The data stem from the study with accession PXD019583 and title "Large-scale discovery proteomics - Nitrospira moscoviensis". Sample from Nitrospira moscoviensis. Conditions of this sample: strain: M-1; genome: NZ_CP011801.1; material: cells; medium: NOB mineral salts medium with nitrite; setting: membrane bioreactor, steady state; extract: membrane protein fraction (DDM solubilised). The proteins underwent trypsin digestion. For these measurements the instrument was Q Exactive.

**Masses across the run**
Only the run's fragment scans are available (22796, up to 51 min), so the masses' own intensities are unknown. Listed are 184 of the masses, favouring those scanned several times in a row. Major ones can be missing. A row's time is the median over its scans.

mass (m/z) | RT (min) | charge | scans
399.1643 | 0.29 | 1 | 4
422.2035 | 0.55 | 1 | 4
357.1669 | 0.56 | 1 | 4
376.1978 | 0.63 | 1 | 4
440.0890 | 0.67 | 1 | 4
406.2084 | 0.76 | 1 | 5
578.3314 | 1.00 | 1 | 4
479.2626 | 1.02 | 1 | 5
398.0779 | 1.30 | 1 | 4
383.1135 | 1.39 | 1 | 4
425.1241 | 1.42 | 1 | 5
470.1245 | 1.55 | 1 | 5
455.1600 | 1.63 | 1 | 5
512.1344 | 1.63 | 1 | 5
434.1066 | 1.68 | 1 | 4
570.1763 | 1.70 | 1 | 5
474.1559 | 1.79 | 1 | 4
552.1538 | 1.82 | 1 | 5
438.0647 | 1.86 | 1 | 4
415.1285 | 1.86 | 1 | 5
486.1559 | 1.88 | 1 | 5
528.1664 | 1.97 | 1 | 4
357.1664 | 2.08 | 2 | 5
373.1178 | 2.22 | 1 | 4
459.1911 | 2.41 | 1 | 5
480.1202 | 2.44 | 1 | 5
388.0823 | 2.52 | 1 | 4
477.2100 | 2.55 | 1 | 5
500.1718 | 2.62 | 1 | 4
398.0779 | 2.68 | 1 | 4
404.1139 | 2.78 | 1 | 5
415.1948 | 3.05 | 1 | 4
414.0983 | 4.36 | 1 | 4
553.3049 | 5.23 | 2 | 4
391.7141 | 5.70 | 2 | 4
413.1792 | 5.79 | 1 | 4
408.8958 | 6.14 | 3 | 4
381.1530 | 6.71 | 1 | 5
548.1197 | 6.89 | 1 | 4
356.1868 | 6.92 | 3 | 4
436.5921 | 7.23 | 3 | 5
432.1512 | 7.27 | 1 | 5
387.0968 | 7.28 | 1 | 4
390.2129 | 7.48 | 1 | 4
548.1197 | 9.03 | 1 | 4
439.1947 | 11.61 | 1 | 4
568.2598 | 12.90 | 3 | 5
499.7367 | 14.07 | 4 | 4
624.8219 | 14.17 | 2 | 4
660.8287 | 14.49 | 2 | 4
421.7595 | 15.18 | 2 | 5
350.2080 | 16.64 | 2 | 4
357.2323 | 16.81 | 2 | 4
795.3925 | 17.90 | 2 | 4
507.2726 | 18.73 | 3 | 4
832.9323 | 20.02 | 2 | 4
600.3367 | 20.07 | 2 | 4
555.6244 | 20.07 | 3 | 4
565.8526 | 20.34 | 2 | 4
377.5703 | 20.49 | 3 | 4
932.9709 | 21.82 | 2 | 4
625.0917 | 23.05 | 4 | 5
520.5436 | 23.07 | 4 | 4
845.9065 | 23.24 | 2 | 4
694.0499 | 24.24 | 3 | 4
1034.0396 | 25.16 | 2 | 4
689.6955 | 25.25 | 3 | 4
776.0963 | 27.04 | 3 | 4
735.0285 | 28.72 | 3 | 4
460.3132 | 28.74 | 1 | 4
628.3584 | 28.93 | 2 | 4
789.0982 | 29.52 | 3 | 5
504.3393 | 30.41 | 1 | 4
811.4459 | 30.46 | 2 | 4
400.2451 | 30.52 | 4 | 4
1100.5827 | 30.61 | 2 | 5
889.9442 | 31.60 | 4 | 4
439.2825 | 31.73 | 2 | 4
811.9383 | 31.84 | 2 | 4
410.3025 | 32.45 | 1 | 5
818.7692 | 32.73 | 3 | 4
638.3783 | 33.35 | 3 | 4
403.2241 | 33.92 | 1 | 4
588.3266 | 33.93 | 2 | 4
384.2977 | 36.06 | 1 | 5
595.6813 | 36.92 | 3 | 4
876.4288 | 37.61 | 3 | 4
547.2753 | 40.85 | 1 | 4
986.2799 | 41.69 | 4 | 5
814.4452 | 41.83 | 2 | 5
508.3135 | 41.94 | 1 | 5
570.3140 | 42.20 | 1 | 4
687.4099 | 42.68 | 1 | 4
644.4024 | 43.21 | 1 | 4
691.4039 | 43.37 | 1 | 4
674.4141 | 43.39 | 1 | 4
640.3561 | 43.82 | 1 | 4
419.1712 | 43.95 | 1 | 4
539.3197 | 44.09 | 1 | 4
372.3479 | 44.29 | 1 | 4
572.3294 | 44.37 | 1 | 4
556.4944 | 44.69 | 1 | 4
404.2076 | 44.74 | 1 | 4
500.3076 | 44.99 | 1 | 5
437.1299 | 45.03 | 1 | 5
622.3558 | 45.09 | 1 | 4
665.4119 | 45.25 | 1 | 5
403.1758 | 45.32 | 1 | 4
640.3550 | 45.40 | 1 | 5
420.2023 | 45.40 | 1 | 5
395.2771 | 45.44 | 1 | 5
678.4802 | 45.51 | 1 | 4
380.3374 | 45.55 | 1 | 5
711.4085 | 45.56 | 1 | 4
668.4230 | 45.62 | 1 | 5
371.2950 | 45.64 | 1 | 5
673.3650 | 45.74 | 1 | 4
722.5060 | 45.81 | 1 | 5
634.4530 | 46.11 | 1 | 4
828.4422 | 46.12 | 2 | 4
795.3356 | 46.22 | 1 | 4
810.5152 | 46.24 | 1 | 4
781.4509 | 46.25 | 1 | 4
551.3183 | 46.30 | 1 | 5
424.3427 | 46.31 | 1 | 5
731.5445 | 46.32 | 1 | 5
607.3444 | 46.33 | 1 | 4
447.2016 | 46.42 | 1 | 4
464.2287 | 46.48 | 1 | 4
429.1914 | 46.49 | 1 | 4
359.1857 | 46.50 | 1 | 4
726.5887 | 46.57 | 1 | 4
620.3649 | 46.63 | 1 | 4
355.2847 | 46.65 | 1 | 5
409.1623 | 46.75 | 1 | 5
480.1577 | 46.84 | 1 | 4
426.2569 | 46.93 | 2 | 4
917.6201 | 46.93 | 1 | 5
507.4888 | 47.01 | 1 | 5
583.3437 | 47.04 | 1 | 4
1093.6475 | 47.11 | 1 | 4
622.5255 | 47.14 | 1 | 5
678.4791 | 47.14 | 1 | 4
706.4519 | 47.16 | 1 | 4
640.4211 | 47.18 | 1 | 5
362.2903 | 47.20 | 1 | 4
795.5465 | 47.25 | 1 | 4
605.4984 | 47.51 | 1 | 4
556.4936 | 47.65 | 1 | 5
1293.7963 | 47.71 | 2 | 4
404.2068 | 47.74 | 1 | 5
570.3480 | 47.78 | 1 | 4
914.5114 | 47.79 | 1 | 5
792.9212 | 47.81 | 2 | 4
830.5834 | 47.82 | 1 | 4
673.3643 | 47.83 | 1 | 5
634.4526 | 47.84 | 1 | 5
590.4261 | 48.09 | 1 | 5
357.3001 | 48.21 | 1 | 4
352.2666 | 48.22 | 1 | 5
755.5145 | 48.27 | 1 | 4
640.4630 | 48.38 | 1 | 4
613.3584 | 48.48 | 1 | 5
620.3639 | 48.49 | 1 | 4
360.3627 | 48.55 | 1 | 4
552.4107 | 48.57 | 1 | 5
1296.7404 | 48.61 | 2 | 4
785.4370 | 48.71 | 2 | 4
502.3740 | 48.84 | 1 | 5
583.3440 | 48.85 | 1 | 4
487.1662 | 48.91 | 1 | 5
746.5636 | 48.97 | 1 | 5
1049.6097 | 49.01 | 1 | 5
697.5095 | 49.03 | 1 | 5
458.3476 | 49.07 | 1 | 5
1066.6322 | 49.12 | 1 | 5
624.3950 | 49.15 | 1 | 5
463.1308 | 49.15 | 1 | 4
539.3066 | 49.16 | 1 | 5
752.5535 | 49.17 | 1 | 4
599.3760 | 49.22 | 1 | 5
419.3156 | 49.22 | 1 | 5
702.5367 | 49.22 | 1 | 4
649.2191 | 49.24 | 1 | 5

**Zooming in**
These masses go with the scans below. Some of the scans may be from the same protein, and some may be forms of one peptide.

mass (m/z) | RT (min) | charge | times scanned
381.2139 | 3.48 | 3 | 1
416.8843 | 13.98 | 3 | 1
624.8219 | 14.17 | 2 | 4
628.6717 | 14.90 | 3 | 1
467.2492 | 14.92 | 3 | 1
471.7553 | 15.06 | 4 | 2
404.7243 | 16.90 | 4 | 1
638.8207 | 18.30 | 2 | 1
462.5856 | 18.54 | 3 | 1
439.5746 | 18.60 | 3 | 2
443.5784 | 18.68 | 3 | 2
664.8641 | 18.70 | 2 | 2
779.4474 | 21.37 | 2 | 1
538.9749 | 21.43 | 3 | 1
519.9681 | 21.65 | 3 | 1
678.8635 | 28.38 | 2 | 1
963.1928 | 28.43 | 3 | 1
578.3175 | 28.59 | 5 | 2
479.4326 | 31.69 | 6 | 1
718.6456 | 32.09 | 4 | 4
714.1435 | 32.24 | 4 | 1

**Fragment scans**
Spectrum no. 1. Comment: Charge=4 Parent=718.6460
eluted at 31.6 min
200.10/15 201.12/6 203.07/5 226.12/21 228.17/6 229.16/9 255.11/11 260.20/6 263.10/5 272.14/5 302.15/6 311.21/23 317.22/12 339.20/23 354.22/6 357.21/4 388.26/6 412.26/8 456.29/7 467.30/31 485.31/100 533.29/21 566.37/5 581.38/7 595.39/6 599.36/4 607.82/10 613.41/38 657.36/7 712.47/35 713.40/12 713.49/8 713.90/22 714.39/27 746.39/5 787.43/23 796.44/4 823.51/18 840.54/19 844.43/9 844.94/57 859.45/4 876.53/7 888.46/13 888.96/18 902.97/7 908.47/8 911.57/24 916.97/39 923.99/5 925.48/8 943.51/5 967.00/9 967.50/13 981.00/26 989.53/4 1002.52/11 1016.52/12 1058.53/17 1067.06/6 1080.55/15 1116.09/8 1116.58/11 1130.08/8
Fragment ions:
ion	m/z
y5	485.31
b14²⁺	844.94
b16²⁺	916.97
y6	613.41
y7	712.47
parent-NH3⁴⁺	714.39
b17²⁺	981.00
y9	911.57
b13²⁺	787.43
internal-PAGL	339.20
b12²⁺	713.90
internal-PAG	226.12
y8	840.54
b15²⁺ 13C	888.96
y8-NH3	823.51
b9	1058.53
b19²⁺	1080.55
internal-QA	200.10
b15²⁺	888.46
y3	317.22
b18²⁺	1016.52
b6	713.40
b2-NH3	255.11
b10²⁺	607.82
b7	844.43
y8-NH3²⁺	412.26
b20²⁺	1130.08
b11²⁺	657.36
y9²⁺	456.29
internal-KPAG	354.22
internal-VK	228.17
y2	260.20
y4	388.26
internal-FD	263.10
b8	943.51
b2	272.14
internal-DS	203.07
b5	599.36
Shortlist:
1. DRLTINMVDRVLFDSGQAQVKPAGLK (confidence 99%)
Protein: OmpA-like domain-containing protein (NITMOv2_2507, A0A0K2GD97)

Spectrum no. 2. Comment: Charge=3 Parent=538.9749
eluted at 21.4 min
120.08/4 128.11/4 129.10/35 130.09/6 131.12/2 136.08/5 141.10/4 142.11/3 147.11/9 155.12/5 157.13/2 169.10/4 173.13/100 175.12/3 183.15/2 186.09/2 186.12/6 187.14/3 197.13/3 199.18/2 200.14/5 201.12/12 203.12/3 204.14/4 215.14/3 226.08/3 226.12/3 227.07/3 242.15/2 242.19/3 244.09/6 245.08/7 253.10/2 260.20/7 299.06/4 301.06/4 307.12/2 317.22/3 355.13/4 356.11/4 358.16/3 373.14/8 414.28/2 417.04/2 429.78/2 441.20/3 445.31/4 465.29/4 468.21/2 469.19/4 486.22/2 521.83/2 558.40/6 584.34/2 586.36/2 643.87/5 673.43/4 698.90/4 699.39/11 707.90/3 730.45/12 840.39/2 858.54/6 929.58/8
Fragment ions:
ion	m/z
a2	173.13
y1-H2O	129.10
b2	201.12
y6	730.45
y12-NH3²⁺	699.39
y1	147.11
internal-QDE	373.14
y8	929.58
y2	260.20
internal-DE	245.08
internal-QD	244.09
y4	558.40
internal-KG	186.12
y1-NH3	130.09
y7	858.54
y11²⁺	643.87
internal-AK	200.14
y5	673.43
internal-QDE-H2O	355.13
y3	445.31
y12-H2O²⁺	698.90
y8²⁺	465.29
y12²⁺	707.90
internal-DE-H2O	227.07
internal-DEI	358.16
y2-H2O	242.19
y9²⁺	521.83
internal-LQ	242.15
y7²⁺	429.78
internal-LQDE	486.22
y10²⁺	586.36
Shortlist:
1. SLQDEIAKGDIK[Carbamidomethyl]LK (confidence 75%)
2. none of these (confidence 25%)
Protein: OmpA-like domain-containing protein (NITMOv2_2507, A0A0K2GD97), if the peptide is right

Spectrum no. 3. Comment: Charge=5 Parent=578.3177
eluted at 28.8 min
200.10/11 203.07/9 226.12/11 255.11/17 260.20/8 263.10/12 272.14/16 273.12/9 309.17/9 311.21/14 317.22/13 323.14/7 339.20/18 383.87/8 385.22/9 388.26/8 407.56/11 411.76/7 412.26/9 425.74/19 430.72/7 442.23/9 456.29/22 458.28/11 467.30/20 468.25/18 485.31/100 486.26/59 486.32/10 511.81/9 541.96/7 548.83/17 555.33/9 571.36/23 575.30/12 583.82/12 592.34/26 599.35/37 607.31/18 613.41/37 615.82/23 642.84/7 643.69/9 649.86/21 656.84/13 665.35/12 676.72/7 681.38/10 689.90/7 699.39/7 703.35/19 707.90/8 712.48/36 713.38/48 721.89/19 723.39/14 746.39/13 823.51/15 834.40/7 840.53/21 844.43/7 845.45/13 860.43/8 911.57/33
Against scan 1, the neutral mass is about 16.00 Da heavier. The peaks in common include scan 1's y3, y4, y5, y6, y7, y8, y9 and y9²⁺. Moved by the same mass, divided by the ion's charge: scan 1's b7 to 860.43, b10²⁺ to 615.82, b11²⁺ to 665.35, b12²⁺ to 721.89.
Fragment ions:
ion	m/z
y5	485.31
y6	613.41
b5	599.35
y7	712.48
y9	911.57
y12²⁺	592.34
b10²⁺	615.82
a5	571.36
y9²⁺	456.29
y8	840.53
y13²⁺	649.86
b12²⁺	721.89
b4-H2O	468.25
b10-NH3²⁺	607.31
internal-PAGL	339.20
b2-NH3	255.11
y11²⁺	548.83
b2	272.14
y8-NH3	823.51
y14²⁺	723.39
y3	317.22
b11-NH3²⁺	656.84
internal-FD	263.10
b11²⁺	665.35
internal-QA	200.10
internal-PAG	226.12
y18³⁺	643.69
y8-NH3²⁺	412.26
b3	385.22
internal-DS	203.07
y10-NH3²⁺	511.81
y2	260.20
y4	388.26
b7	860.43
b7²⁺	430.72
b14-NH3²⁺	844.43
y19³⁺	676.72
Shortlist:
1. DRLTINM[Oxidation]VDRVLFDSGQAQVKPAGLK (confidence 99%)
Protein: OmpA-like domain-containing protein (NITMOv2_2507, A0A0K2GD97)

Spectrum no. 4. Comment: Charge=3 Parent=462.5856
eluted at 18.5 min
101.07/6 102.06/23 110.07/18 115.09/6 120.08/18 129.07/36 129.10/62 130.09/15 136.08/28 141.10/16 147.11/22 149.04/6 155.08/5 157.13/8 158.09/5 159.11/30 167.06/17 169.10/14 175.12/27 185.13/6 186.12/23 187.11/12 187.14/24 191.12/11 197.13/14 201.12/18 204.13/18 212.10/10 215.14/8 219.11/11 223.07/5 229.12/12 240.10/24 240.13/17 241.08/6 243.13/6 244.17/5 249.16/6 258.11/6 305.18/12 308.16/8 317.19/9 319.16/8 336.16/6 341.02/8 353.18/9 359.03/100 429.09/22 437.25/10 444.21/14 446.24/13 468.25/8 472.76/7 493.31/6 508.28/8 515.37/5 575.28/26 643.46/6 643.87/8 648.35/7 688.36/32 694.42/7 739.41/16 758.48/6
Fragment ions:
ion	m/z
y6	688.36
y1	175.12
y5	575.28
b2-H2O	240.10
a1	102.06
y4	446.24
y7²⁺	437.25
y3	317.19
b3-H2O	353.18
y9²⁺	508.28
y8²⁺	472.76
imm(Q)	101.07
b2	258.11
b2-NH3	241.08
y1-NH3	158.09
Shortlist:
1. EQLAAK[Carbamidomethyl]LEEAAR (confidence 90%)
Protein: OmpA-like domain-containing protein (NITMOv2_2507, A0A0K2GD97)

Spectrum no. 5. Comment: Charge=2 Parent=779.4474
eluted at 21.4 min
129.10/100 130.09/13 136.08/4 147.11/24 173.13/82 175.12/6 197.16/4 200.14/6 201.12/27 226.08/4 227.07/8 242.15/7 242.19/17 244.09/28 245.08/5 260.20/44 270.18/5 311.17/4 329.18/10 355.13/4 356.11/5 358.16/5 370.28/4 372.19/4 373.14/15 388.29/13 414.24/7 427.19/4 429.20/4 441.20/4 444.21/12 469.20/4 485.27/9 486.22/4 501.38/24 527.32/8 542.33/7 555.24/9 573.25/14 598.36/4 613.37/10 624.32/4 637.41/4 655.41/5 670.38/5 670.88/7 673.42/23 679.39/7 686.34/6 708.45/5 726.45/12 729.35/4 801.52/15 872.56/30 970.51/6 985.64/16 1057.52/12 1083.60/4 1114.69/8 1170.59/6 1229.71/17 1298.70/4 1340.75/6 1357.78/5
Fragment ions:
ion	m/z
y1-H2O	129.10
a2	173.13
y2	260.20
y8	872.56
internal-QD	244.09
b2	201.12
y1	147.11
y4	501.38
y6	673.42
y11	1229.71
y2-H2O	242.19
y9	985.64
y7	801.52
internal-QDE	373.14
b5	573.25
y1-NH3	130.09
y3	388.29
b10	1057.52
b4	444.21
b3	329.18
b5-H2O	555.24
internal-DE-H2O	227.07
y10	1114.69
internal-LQ	242.15
internal-KGDI	414.24
y12-NH3²⁺	670.88
y12²⁺	679.39
internal-AK	200.14
b11	1170.59
y12-NH3	1340.75
b6	686.34
internal-DEI	358.16
internal-DE	245.08
y6-H2O	655.41
y12-H2O²⁺	670.38
y12	1357.78
internal-LQDE	486.22
internal-QDE-H2O	355.13
internal-AKGD	372.19
y3-H2O	370.28
b3-H2O	311.17
b12	1298.70
internal-DEIA	429.20
Shortlist:
1. SLQDEIAKGDIKLK (confidence 99%)
Protein: OmpA-like domain-containing protein (NITMOv2_2507, A0A0K2GD97)

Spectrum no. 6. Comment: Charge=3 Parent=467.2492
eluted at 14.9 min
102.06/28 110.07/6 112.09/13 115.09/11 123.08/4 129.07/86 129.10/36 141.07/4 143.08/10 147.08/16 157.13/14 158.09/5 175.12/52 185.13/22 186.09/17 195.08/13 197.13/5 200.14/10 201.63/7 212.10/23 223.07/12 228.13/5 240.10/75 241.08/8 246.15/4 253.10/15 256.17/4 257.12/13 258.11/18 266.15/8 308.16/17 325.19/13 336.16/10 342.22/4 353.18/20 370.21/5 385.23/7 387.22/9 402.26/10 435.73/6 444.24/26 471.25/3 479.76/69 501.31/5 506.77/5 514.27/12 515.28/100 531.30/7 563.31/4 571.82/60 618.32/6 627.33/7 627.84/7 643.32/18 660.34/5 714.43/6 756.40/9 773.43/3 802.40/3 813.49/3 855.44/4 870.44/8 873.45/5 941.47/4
Fragment ions:
ion	m/z
y9²⁺	515.28
b2-H2O	240.10
y8²⁺	479.76
y10²⁺	571.82
y1	175.12
a1	102.06
y7²⁺	444.24
internal-LA	185.13
b3-H2O	353.18
y5-NH3	643.32
b2	258.11
internal-AN	186.09
internal-LA-CO	157.13
imm(R-NH3)	112.09
internal-AAN	257.12
y4-NH3	514.27
internal-AA-CO	115.09
internal-AA	143.08
internal-NL-CO	200.14
y3	402.26
y6²⁺	387.22
y6-NH3	756.40
b2-NH3	241.08
y4²⁺	266.15
y7-NH3	870.44
y3-NH3	385.23
y11-NH3²⁺	627.33
y11-NH3²⁺ 13C	627.84
y3²⁺	201.63
y4	531.30
y7-NH3²⁺	435.73
y5	660.34
y9-NH3²⁺	506.77
internal-NL	228.13
internal-LAAN	370.21
y1-NH3	158.09
internal-LAA	256.17
y10-NH3²⁺	563.31
y8-NH3²⁺	471.25
y6	773.43
Shortlist:
1. EQLAANLEEARR (confidence 99%)
Protein: OmpA-like domain-containing protein (NITMOv2_2507, A0A0K2GD97)

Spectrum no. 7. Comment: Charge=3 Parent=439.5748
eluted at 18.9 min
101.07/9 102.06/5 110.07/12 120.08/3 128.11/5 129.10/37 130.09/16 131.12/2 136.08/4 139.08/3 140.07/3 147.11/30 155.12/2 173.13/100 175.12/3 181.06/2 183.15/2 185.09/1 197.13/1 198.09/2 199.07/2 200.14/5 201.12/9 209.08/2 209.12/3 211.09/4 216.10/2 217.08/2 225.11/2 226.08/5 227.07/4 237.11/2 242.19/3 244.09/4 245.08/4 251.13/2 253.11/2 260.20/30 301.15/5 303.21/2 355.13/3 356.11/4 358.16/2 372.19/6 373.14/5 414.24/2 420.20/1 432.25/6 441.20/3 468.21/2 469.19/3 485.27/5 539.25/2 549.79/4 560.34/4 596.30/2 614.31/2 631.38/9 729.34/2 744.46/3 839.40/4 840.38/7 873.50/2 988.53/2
Against scan 5, this peptide measures about 241.18 Da lighter. The peaks in common include scan 5's b2, y1 and y2. Moved by the same mass: scan 5's y6 to 432.25 (y4 here), y7 to 560.34 (y5 here), y8 to 631.38 (y6 here), y9 to 744.46 (y7 here), y10 to 873.50 (y8 here).
Fragment ions:
ion	m/z
a2	173.13
y1-H2O	129.10
y1	147.11
y2	260.20
y1-NH3	130.09
y6	631.38
imm(Q)	101.07
b2	201.12
y4	432.25
internal-AKGD	372.19
internal-AK	200.14
internal-KGD	301.15
imm(E)	102.06
internal-QDE	373.14
internal-QD	244.09
internal-DE-H2O	227.07
internal-DE	245.08
y5	560.34
y10-H2O²⁺	549.79
internal-QDE-H2O	355.13
y2-H2O	242.19
y7	744.46
y8	873.50
y4-H2O	414.24
internal-DEI	358.16
internal-DE-CO	217.08
internal-QD-CO	216.10
y9	988.53
Shortlist:
1. SLQDEIAKGDIK (confidence 99%)
Protein: OmpA-like domain-containing protein (NITMOv2_2507, A0A0K2GD97)

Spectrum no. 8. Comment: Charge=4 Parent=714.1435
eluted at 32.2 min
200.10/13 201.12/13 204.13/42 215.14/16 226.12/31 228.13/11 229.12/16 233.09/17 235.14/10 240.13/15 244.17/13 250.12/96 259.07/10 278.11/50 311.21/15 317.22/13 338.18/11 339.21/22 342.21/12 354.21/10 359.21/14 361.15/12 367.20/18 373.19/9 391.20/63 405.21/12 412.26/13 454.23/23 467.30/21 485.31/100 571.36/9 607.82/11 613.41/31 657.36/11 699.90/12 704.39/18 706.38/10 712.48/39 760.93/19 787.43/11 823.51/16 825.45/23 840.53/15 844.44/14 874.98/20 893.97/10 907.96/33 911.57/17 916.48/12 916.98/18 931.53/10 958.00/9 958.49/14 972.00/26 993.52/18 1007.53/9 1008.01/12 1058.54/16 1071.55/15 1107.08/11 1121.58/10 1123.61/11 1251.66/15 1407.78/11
Fragment ions:
ion	m/z
y5	485.31
y7	712.48
b16²⁺	907.96
y6	613.41
internal-PAG	226.12
b17²⁺	972.00
internal-PAGL	339.21
y9	911.57
b9	1058.54
y8-NH3	823.51
b19²⁺	1071.55
y8	840.53
b7	844.44
y8-NH3²⁺	412.26
y3	317.22
b11²⁺	657.36
b13²⁺	787.43
b10²⁺	607.82
internal-KPAG	354.21
b18²⁺	1007.53
Shortlist:
1. DRLTINMVDRVLFD[Dehydrated]SGQAQVKPAGLK (confidence 30%)
2. DRLTINMVDRVLFDS[Dehydrated]GQAQVKPAGLK (confidence 5%)
3. none of these (confidence 65%)
Same sequence; the site is what is uncertain.
Protein: OmpA-like domain-containing protein (NITMOv2_2507, A0A0K2GD97), if the peptide is right

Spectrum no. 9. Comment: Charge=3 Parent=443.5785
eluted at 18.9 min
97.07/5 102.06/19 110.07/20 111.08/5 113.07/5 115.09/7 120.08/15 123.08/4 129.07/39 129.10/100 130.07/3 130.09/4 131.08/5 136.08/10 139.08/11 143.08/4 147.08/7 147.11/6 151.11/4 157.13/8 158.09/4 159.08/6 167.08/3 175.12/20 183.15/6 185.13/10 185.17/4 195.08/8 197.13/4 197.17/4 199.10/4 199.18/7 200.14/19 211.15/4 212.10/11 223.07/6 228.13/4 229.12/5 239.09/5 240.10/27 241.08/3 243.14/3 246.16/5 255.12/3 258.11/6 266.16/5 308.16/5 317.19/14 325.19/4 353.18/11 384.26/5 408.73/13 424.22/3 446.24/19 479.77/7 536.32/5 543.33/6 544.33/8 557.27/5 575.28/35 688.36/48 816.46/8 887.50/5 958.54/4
Against scan 4, this peptide measures about 57.02 Da lighter. Shared peaks include scan 4's b2, y1, y3, y4, y5 and y6. Shifted by that mass, divided by the ion's charge: that scan's y7²⁺ to 408.73, y9²⁺ to 479.77.
Fragment ions:
ion	m/z
y6	688.36
y5	575.28
b2-H2O	240.10
y1	175.12
a1	102.06
y4	446.24
y3	317.19
y7²⁺	408.73
b3-H2O	353.18
y7	816.46
y9²⁺	479.77
b2	258.11
y8	887.50
internal-LAAK	384.26
y2	246.16
y10²⁺	536.32
y5-H2O	557.27
y1-NH3	158.09
y9	958.54
b2-NH3	241.08
b4-H2O	424.22
Shortlist:
1. EQLAAKLEEAAR (confidence 99%)
Protein: OmpA-like domain-containing protein (NITMOv2_2507, A0A0K2GD97)

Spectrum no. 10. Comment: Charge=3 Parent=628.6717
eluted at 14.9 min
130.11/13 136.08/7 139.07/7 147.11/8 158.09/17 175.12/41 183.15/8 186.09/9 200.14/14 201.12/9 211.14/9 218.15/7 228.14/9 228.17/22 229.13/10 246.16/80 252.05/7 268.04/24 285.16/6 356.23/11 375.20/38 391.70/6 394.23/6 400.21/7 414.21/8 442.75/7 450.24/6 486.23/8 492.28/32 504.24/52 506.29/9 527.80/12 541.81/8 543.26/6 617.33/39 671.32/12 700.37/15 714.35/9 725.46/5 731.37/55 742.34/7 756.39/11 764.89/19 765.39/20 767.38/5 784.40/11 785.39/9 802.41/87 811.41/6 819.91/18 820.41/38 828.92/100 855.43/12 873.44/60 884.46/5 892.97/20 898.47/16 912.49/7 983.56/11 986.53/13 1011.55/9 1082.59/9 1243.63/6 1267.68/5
Fragment ions:
ion	m/z
y14²⁺	828.92
y7	802.41
y2	246.16
y8	873.44
y6	731.37
y4	504.24
y1	175.12
y5	617.33
y14-NH3²⁺	820.41
y3	375.20
b2	228.17
y13²⁺ 13C	765.39
y15²⁺	892.97
y13²⁺	764.89
y1-NH3	158.09
b7	898.47
y12²⁺	700.37
internal-NL-CO	200.14
y9	986.53
y7-H2O	784.40
b3	356.23
y2-NH3	229.13
internal-AN	186.09
y7-NH3	785.39
b9	1082.59
internal-NL	228.14
b8²⁺	506.29
y6-NH3	714.35
b2-NH3	211.14
y4-H2O	486.23
internal-QER	414.21
b9²⁺	541.81
b14-NH3²⁺	811.41
internal-QERE	543.26
y11	1243.63
b11	1267.68
y15-NH3²⁺	884.46
Shortlist:
1. VKQEREQLAANLEEAR (confidence 99%)
Protein: OmpA-like domain-containing protein (NITMOv2_2507, A0A0K2GD97)

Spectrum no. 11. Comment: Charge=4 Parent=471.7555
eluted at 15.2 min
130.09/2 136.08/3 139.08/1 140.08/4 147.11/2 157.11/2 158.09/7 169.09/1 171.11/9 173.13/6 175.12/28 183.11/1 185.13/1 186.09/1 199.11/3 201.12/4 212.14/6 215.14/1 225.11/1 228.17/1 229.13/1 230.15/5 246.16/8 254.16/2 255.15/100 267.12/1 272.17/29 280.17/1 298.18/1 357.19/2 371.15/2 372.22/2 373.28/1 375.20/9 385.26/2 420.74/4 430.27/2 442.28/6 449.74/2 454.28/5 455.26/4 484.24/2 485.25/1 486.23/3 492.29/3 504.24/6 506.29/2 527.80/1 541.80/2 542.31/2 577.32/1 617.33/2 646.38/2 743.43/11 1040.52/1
The same neutral mass as scan 10, in a different charge state and at about the same time. Shared peaks include scan 10's b2, b8²⁺, b9²⁺, y1, y2, y3, y4 and y5.
Fragment ions:
ion	m/z
y1	175.12
y3	375.20
y2	246.16
y1-NH3	158.09
y4	504.24
y4-H2O	486.23
y1-H2O	157.11
b9²⁺	541.80
b8²⁺	506.29
b7²⁺	449.74
y3-H2O	357.19
y5	617.33
b10²⁺	577.32
b2	228.17
y9-NH3²⁺	485.25
y2-NH3	229.13
Shortlist:
1. VKQEREQLAANLEEAR (confidence 99%)
Protein: OmpA-like domain-containing protein (NITMOv2_2507, A0A0K2GD97)

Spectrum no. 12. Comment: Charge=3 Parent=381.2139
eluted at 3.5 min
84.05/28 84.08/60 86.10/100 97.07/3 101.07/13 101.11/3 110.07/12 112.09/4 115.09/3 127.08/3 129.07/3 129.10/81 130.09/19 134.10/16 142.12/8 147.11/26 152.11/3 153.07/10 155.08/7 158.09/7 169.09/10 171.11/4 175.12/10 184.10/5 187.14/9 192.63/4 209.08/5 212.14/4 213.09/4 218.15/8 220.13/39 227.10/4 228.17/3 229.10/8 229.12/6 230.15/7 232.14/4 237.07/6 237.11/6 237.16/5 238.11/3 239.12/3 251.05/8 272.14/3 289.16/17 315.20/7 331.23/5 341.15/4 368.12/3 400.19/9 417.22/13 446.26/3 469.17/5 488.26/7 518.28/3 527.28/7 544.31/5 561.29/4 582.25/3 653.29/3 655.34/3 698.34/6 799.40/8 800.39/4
Fragment ions:
ion	m/z
imm(L/I)	86.10
y1-H2O	129.10
imm(K-NH3)	84.08
y1	147.11
y1-NH3	130.09
imm(H)	110.07
a2	187.14
y7	799.40
y2	218.15
y6	698.34
internal-THDD	469.17
y3	331.23
y5	561.29
y4	446.26
internal-HDD	368.12
imm(K)	101.11
Shortlist:
1. LTKTHDDLAK (confidence 99%)
Protein: OmpA-like domain-containing protein (NITMOv2_2507, A0A0K2GD97)

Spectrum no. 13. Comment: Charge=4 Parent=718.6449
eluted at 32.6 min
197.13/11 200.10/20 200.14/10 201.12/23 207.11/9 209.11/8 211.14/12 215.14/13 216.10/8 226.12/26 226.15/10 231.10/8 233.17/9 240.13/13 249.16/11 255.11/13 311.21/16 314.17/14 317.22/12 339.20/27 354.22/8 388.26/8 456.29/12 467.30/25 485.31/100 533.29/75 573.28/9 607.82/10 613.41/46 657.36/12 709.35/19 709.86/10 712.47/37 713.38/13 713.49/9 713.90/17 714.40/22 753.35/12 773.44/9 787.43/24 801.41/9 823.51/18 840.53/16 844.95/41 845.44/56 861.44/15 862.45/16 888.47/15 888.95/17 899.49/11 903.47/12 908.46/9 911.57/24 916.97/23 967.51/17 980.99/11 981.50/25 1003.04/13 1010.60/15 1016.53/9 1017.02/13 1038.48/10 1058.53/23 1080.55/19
Same precursor as scan 1. The peaks in common include that scan's y3, y4, y5, y6, y7, y8, y9 and y9²⁺.
Fragment ions:
ion	m/z
y5	485.31
b14²⁺ 13C	845.44
y6	613.41
b14²⁺	844.95
y7	712.47
internal-PAGL	339.20
internal-PAG	226.12
b17²⁺ 13C	981.50
b13²⁺	787.43
y9	911.57
b9	1058.53
b16²⁺	916.97
parent-NH3⁴⁺	714.40
internal-QA	200.10
b19²⁺	1080.55
y8-NH3	823.51
b12²⁺	713.90
y8	840.53
b15²⁺	888.47
internal-LT	215.14
b2-NH3	255.11
y3	317.22
b11²⁺	657.36
y9²⁺	456.29
b17²⁺	980.99
internal-LT-H2O	197.13
internal-KP	226.15
b10²⁺	607.82
b18²⁺	1016.53
b16-NH3²⁺	908.46
internal-KPAG	354.22
y4	388.26
Shortlist:
1. DRLTINMVDRVLFDSGQAQVKPAGLK (confidence 99%)
Protein: OmpA-like domain-containing protein (NITMOv2_2507, A0A0K2GD97)

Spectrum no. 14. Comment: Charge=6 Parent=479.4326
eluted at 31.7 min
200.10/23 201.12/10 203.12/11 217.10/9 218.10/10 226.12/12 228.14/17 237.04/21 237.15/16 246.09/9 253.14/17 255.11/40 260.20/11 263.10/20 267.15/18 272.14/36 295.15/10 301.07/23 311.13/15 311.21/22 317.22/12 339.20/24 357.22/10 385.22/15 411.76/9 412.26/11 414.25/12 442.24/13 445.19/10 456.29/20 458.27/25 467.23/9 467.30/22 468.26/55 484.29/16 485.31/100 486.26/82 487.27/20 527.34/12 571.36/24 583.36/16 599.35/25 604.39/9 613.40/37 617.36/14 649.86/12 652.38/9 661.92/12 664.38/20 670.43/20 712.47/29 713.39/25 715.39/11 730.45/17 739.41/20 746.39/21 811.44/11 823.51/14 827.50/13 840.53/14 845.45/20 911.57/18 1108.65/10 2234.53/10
The same neutral mass as scan 13, at another charge. The peaks in common include that scan's y3, y5, y6, y7, y8, y9 and y9²⁺.
Fragment ions:
ion	m/z
y5	485.31
b4	486.26
b4-H2O	468.26
b2-NH3	255.11
y6	613.40
b2	272.14
y7	712.47
b5	599.35
a4	458.27
b6	713.39
internal-PAGL	339.20
internal-QA	200.10
y9²⁺	456.29
internal-FD	263.10
y9	911.57
internal-IN	228.14
internal-DRVL	484.29
b3	385.22
y8	840.53
y8-NH3	823.51
y13²⁺	649.86
y3	317.22
internal-PAG	226.12
y2	260.20
y8-NH3²⁺	412.26
internal-NM-CO	218.10
a3	357.22
internal-NM	246.09
Shortlist:
1. DRLTINMVDRVLFDSGQAQVKPAGLK (confidence 99%)
Protein: OmpA-like domain-containing protein (NITMOv2_2507, A0A0K2GD97)

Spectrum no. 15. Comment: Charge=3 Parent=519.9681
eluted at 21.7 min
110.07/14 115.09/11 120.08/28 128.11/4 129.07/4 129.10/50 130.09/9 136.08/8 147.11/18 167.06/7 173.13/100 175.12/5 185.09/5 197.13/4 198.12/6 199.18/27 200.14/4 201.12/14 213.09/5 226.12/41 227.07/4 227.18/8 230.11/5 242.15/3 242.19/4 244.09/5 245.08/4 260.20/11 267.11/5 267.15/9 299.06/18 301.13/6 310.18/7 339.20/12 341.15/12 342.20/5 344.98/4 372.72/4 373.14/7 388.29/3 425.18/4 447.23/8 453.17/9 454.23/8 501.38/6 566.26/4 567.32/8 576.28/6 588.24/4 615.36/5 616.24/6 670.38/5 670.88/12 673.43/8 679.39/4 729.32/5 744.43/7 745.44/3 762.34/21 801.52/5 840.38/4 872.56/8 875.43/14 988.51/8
Same neutral mass as scan 5, in a different charge state and at about the same time. The peaks in common include scan 5's y1, y2, y3, y4, y6, y7, y8 and y12²⁺.
Fragment ions:
ion	m/z
a2	173.13
y1-H2O	129.10
y1	147.11
b2	201.12
y12-NH3²⁺	670.88
y2	260.20
y1-NH3	130.09
y6	673.43
y8	872.56
internal-QDE	373.14
y4	501.38
y7	801.52
y12-H2O²⁺	670.38
y11²⁺	615.36
y2-H2O	242.19
y12²⁺	679.39
y3	388.29
Shortlist:
1. SLQDEIAKGDIKLK (confidence 99%)
Protein: OmpA-like domain-containing protein (NITMOv2_2507, A0A0K2GD97)
Further peaks fit a co-eluting peptide: ILDPQIIGEEHYK (3+, m/z 518.95): b2 227.18, y2 310.18, b3 342.20, y3 447.23, y4 576.28, y6 762.34, y7 875.43, y8 988.51

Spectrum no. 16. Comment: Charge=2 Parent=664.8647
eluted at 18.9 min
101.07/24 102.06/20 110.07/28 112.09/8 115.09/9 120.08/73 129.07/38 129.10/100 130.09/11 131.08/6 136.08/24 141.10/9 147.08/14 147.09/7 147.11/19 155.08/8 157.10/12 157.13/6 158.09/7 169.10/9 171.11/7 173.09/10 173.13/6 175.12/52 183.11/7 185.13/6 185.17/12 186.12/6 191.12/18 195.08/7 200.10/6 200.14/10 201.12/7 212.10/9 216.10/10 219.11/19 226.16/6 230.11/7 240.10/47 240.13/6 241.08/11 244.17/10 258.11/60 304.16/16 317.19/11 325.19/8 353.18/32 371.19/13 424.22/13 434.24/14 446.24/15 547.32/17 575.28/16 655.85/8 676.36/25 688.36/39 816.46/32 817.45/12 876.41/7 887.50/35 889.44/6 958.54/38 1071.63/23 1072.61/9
The same neutral mass as scan 9, in a different charge state and at about the same time. Recurring here: that scan's y1, y3, y4, y5, y6, y7, y8 and y9.
Fragment ions:
ion	m/z
b2	258.11
y1	175.12
b2-H2O	240.10
y6	688.36
y9	958.54
y8	887.50
y7	816.46
b3-H2O	353.18
imm(Q)	101.07
y10	1071.63
a1	102.06
y5	575.28
y4	446.24
b3	371.19
b4-H2O	424.22
y3	317.19
b2-NH3	241.08
internal-AK	200.14
parent-H2O²⁺	655.85
imm(R-NH3)	112.09
a2	230.11
y1-NH3	158.09
internal-LA	185.13
internal-LA-CO	157.13
Shortlist:
1. EQLAAKLEEAAR (confidence 99%)
Protein: OmpA-like domain-containing protein (NITMOv2_2507, A0A0K2GD97)

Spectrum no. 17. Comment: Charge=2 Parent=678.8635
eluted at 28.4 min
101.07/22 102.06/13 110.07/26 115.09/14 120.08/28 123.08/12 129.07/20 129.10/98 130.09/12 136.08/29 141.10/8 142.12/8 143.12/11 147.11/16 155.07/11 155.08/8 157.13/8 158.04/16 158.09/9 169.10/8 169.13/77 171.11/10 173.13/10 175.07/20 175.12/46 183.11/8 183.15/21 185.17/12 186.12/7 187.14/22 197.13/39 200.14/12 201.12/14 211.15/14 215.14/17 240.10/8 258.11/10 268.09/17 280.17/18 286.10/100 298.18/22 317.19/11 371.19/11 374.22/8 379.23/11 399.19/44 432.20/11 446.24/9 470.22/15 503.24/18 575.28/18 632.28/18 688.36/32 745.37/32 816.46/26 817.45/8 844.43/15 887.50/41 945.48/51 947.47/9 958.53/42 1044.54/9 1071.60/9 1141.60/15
Against scan 16, the neutral mass is about 28.00 Da heavier. Recurring here: that scan's y1, y3, y4, y5, y6, y7, y8 and y9. Moved by the same mass: that scan's b2 to 286.10, b3 to 399.19.
Fragment ions:
ion	m/z
b2	286.10
y1	175.12
b3	399.19
y9	958.53
y8	887.50
y6	688.36
y7	816.46
imm(Q)	101.07
y5	575.28
b2-H2O	268.09
b1	158.04
b4	470.22
imm(E)	102.06
y3	317.19
a3	371.19
a2	258.11
y4	446.24
y1-NH3	158.09
Shortlist:
1. [Formyl]-EQLAAKLEEAAR (confidence 90%)
Protein: OmpA-like domain-containing protein (NITMOv2_2507, A0A0K2GD97)

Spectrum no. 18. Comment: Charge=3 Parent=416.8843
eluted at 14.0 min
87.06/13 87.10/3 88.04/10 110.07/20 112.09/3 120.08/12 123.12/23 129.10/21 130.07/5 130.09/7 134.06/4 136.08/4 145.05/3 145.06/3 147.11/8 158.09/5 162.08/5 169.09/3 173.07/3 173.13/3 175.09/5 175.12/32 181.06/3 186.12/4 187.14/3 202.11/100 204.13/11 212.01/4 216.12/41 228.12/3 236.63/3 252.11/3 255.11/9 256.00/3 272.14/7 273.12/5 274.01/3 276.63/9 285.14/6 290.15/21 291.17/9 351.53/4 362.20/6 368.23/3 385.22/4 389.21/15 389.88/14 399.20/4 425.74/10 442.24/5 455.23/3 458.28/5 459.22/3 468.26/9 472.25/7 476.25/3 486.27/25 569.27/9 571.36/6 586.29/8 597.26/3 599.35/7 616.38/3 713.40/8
Compared with scan 3, the neutral mass is about 1638.92 Da lighter. Recurring here: that scan's b2, b3 and b5.
Fragment ions:
ion	m/z
y1	175.12
b4	486.27
y2	290.15
y3	389.21
imm(N)	87.06
a1	88.04
b2-NH3	255.11
b4-H2O	468.26
b6	713.40
y5-CH4SO	586.29
b2	272.14
y4-CH4SO	472.25
b5	599.35
a5	571.36
y2-NH3	273.12
a4	458.28
y1-NH3	158.09
b3	385.22
imm(R-NH3)	112.09
Shortlist:
1. DRLTINM[Oxidation]VDR (confidence 99%)
Protein: OmpA-like domain-containing protein (NITMOv2_2507, A0A0K2GD97)

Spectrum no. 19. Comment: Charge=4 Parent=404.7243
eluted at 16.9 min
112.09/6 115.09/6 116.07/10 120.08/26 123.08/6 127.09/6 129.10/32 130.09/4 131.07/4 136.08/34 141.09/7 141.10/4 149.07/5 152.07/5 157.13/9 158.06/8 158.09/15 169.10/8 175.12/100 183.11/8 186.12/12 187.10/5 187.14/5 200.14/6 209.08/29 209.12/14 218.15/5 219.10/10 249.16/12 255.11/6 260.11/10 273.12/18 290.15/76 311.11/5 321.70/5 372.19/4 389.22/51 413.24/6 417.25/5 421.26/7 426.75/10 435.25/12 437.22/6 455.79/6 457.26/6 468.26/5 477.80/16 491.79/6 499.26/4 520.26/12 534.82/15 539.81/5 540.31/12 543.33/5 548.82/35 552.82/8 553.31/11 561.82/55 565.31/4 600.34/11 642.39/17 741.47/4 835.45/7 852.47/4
Against scan 18, this peptide measures about 367.24 Da heavier. Recurring here: scan 18's y1, y2 and y3.
Fragment ions:
ion	m/z
y1	175.12
y2	290.15
y3	389.22
b9²⁺	548.82
y2-NH3	273.12
y1-NH3	158.09
b9-NH3²⁺	540.31
b7²⁺	435.25
y4	520.26
a2	200.14
imm(R-NH3)	112.09
b8²⁺	491.79
b9-H2O²⁺	539.81
y3-NH3	372.19
b7-NH3	852.47
Shortlist:
1. QVRDRLTINMVDR (confidence 99%)
Protein: OmpA-like domain-containing protein (NITMOv2_2507, A0A0K2GD97)

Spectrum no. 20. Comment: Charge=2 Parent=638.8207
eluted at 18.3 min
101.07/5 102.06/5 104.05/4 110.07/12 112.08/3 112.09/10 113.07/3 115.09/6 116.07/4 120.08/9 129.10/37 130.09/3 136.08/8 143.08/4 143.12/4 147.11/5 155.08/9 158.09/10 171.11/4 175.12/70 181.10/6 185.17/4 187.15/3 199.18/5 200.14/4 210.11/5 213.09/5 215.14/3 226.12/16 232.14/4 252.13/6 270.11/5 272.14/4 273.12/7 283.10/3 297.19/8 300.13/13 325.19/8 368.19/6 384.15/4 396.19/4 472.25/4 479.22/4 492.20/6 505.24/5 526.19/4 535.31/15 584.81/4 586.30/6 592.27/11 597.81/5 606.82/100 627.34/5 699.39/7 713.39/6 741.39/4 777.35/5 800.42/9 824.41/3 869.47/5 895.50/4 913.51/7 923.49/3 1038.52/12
Fragment ions:
ion	m/z
parent-CH4SO²⁺	606.82
y1	175.12
b2	300.13
b9-CH4SO	1038.52
imm(R-NH3)	112.09
y1-NH3	158.09
y7-CH4SO	800.42
y8-CH4SO	913.51
y2-NH3	273.12
a6	713.39
b5	627.34
b6	741.39
a2	272.14
imm(M)	104.05
y4-CH4SO	472.25
b3-NH3	396.19
b8-CH4SO	923.49
b2-NH3	283.10
Shortlist:
1. [Formyl]-DRLTINM[Oxidation]VDR (confidence 35%)
2. none of these (confidence 65%)
Protein: OmpA-like domain-containing protein (NITMOv2_2507, A0A0K2GD97), if the peptide is right

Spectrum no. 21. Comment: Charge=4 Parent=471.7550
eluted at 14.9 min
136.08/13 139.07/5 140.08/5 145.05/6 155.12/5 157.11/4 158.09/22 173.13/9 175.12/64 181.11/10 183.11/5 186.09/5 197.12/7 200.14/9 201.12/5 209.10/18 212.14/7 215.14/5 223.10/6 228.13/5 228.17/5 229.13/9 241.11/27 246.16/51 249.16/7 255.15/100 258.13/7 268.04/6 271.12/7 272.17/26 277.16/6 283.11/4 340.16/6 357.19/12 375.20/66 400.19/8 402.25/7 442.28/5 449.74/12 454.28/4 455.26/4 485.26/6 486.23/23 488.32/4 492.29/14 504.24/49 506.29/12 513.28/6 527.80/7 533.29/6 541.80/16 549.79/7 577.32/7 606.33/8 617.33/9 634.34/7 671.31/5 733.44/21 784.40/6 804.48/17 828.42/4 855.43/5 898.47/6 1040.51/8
The same precursor as scan 11 and at about the same time. Recurring here: that scan's b8²⁺, b9²⁺, b10²⁺, y1, y2, y3, y4 and y5.
Fragment ions:
ion	m/z
y3	375.20
y1	175.12
y2	246.16
y4	504.24
y4-H2O	486.23
y1-NH3	158.09
b9²⁺	541.80
b8²⁺	506.29
y3-H2O	357.19
b7²⁺	449.74
y5	617.33
y2-NH3	229.13
internal-NL-CO	200.14
b11²⁺	634.34
b10²⁺	577.32
b7	898.47
b9-NH3²⁺	533.29
y7-H2O	784.40
internal-AN	186.09
b2	228.17
internal-NL	228.13
y1-H2O	157.11
Shortlist:
1. VKQEREQLAANLEEAR (confidence 99%)
Protein: OmpA-like domain-containing protein (NITMOv2_2507, A0A0K2GD97)

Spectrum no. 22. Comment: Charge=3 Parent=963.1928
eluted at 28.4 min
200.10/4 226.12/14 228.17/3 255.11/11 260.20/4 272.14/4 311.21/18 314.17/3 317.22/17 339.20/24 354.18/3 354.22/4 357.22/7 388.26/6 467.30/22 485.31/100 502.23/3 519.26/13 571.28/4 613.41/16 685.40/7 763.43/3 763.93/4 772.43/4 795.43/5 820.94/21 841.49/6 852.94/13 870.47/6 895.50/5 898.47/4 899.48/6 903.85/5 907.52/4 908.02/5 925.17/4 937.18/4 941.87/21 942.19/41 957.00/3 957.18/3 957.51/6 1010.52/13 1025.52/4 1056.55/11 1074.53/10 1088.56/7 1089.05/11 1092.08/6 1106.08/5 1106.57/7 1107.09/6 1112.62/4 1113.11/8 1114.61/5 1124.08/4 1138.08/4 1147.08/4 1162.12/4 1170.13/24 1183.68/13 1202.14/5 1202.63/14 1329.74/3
Same neutral mass as scan 3, at another charge and at about the same time. The peaks in common include scan 3's b2, y2, y3, y4, y5 and y6.
Fragment ions:
ion	m/z
y5	485.31
internal-PAGL	339.20
y3	317.22
y6	613.41
internal-PAG	226.12
b14²⁺	852.94
y12	1183.68
b2-NH3	255.11
b19²⁺ 13C	1089.05
b9	1074.53
b19²⁺	1088.56
parent-NH3³⁺	957.51
y4	388.26
b8-CH4SO	895.50
y17²⁺ 13C	908.02
b21²⁺	1202.14
b13²⁺	795.43
internal-KPAG	354.22
b20²⁺	1138.08
y17²⁺	907.52
b2	272.14
y2	260.20
internal-QA	200.10
internal-VK	228.17
parent-H2O³⁺	957.18
Shortlist:
1. DRLTINM[Oxidation]VDRVLFDSGQAQVKPAGLK (confidence 90%)
Protein: OmpA-like domain-containing protein (NITMOv2_2507, A0A0K2GD97)

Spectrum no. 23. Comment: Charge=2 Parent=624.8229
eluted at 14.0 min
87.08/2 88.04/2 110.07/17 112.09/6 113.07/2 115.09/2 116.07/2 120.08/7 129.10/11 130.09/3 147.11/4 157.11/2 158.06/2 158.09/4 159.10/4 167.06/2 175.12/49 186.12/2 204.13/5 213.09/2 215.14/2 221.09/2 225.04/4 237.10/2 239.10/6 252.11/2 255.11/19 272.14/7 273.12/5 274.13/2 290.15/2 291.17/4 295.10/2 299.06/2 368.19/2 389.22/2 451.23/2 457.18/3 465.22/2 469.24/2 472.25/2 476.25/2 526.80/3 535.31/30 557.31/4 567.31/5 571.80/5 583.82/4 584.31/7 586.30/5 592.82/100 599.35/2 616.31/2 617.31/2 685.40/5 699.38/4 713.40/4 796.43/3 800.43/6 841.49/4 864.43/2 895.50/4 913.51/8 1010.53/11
The same neutral mass as scan 18, in a different charge state and at about the same time. Shared peaks include scan 18's b2, b5, b6, y1, y2 and y3.
Fragment ions:
ion	m/z
parent-CH4SO²⁺	592.82
y1	175.12
y9-CH4SO²⁺	535.31
b2-NH3	255.11
b9-CH4SO	1010.53
y8-CH4SO	913.51
b2	272.14
y7-CH4SO	800.43
imm(R-NH3)	112.09
y9²⁺	567.31
y5-CH4SO	586.30
y2-NH3	273.12
a6	685.40
y1-NH3	158.09
b6	713.40
b8-CH4SO	895.50
y6-CH4SO	699.38
b3-NH3	368.19
b5	599.35
y2	290.15
a1	88.04
y7	864.43
parent-NH3²⁺	616.31
y3	389.22
y4-CH4SO	472.25
y1-H2O	157.11
b4-NH3	469.24
Shortlist:
1. DRLTINM[Oxidation]VDR (confidence 99%)
Protein: OmpA-like domain-containing protein (NITMOv2_2507, A0A0K2GD97)

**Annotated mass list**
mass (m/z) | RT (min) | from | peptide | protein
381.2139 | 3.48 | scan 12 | LTKTHDDLAK | OmpA-like domain-containing protein (A0A0K2GD97)
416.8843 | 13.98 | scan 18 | DRLTINM[Oxidation]VDR | OmpA-like domain-containing protein (A0A0K2GD97)
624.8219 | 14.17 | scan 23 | DRLTINM[Oxidation]VDR | OmpA-like domain-containing protein (A0A0K2GD97)
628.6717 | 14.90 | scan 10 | VKQEREQLAANLEEAR | OmpA-like domain-containing protein (A0A0K2GD97)
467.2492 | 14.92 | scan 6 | EQLAANLEEARR | OmpA-like domain-containing protein (A0A0K2GD97)
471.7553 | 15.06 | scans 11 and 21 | VKQEREQLAANLEEAR | OmpA-like domain-containing protein (A0A0K2GD97)
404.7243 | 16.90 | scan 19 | QVRDRLTINMVDR | OmpA-like domain-containing protein (A0A0K2GD97)
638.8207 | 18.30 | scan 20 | [Formyl]-DRLTINM[Oxidation]VDR (only a guess) | OmpA-like domain-containing protein (A0A0K2GD97), if the peptide is right
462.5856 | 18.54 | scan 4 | EQLAAK[Carbamidomethyl]LEEAAR | OmpA-like domain-containing protein (A0A0K2GD97)
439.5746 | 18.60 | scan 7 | SLQDEIAKGDIK | OmpA-like domain-containing protein (A0A0K2GD97)
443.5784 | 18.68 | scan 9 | EQLAAKLEEAAR | OmpA-like domain-containing protein (A0A0K2GD97)
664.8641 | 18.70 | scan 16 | EQLAAKLEEAAR | OmpA-like domain-containing protein (A0A0K2GD97)
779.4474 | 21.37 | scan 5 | SLQDEIAKGDIKLK | OmpA-like domain-containing protein (A0A0K2GD97)
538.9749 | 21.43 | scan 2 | SLQDEIAKGDIK[Carbamidomethyl]LK (uncertain) | OmpA-like domain-containing protein (A0A0K2GD97), if the peptide is right
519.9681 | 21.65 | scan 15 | SLQDEIAKGDIKLK | OmpA-like domain-containing protein (A0A0K2GD97)
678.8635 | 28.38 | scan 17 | [Formyl]-EQLAAKLEEAAR | OmpA-like domain-containing protein (A0A0K2GD97)
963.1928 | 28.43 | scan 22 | DRLTINM[Oxidation]VDRVLFDSGQAQVKPAGLK | OmpA-like domain-containing protein (A0A0K2GD97)
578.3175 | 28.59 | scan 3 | DRLTINM[Oxidation]VDRVLFDSGQAQVKPAGLK | OmpA-like domain-containing protein (A0A0K2GD97)
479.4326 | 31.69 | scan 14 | DRLTINMVDRVLFDSGQAQVKPAGLK | OmpA-like domain-containing protein (A0A0K2GD97)
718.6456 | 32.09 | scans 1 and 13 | DRLTINMVDRVLFDSGQAQVKPAGLK | OmpA-like domain-containing protein (A0A0K2GD97)
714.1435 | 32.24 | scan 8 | DRLTINMVDRVLFD[Dehydrated]SGQAQVKPAGLK (only a guess) | OmpA-like domain-containing protein (A0A0K2GD97), if the peptide is right

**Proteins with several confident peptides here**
- Scans 1, 3, 4, 5, 6, 7, 9, 10, 11, 12, 13, 14, 15, 16, 17, 18, 19, 21, 22 and 23: 9 peptides of OmpA-like domain-containing protein (NITMOv2_2507, A0A0K2GD97). These scans cover residues 299-327 and 353-405 of its 513 residues. Scans 2, 8 and 20 may belong here too.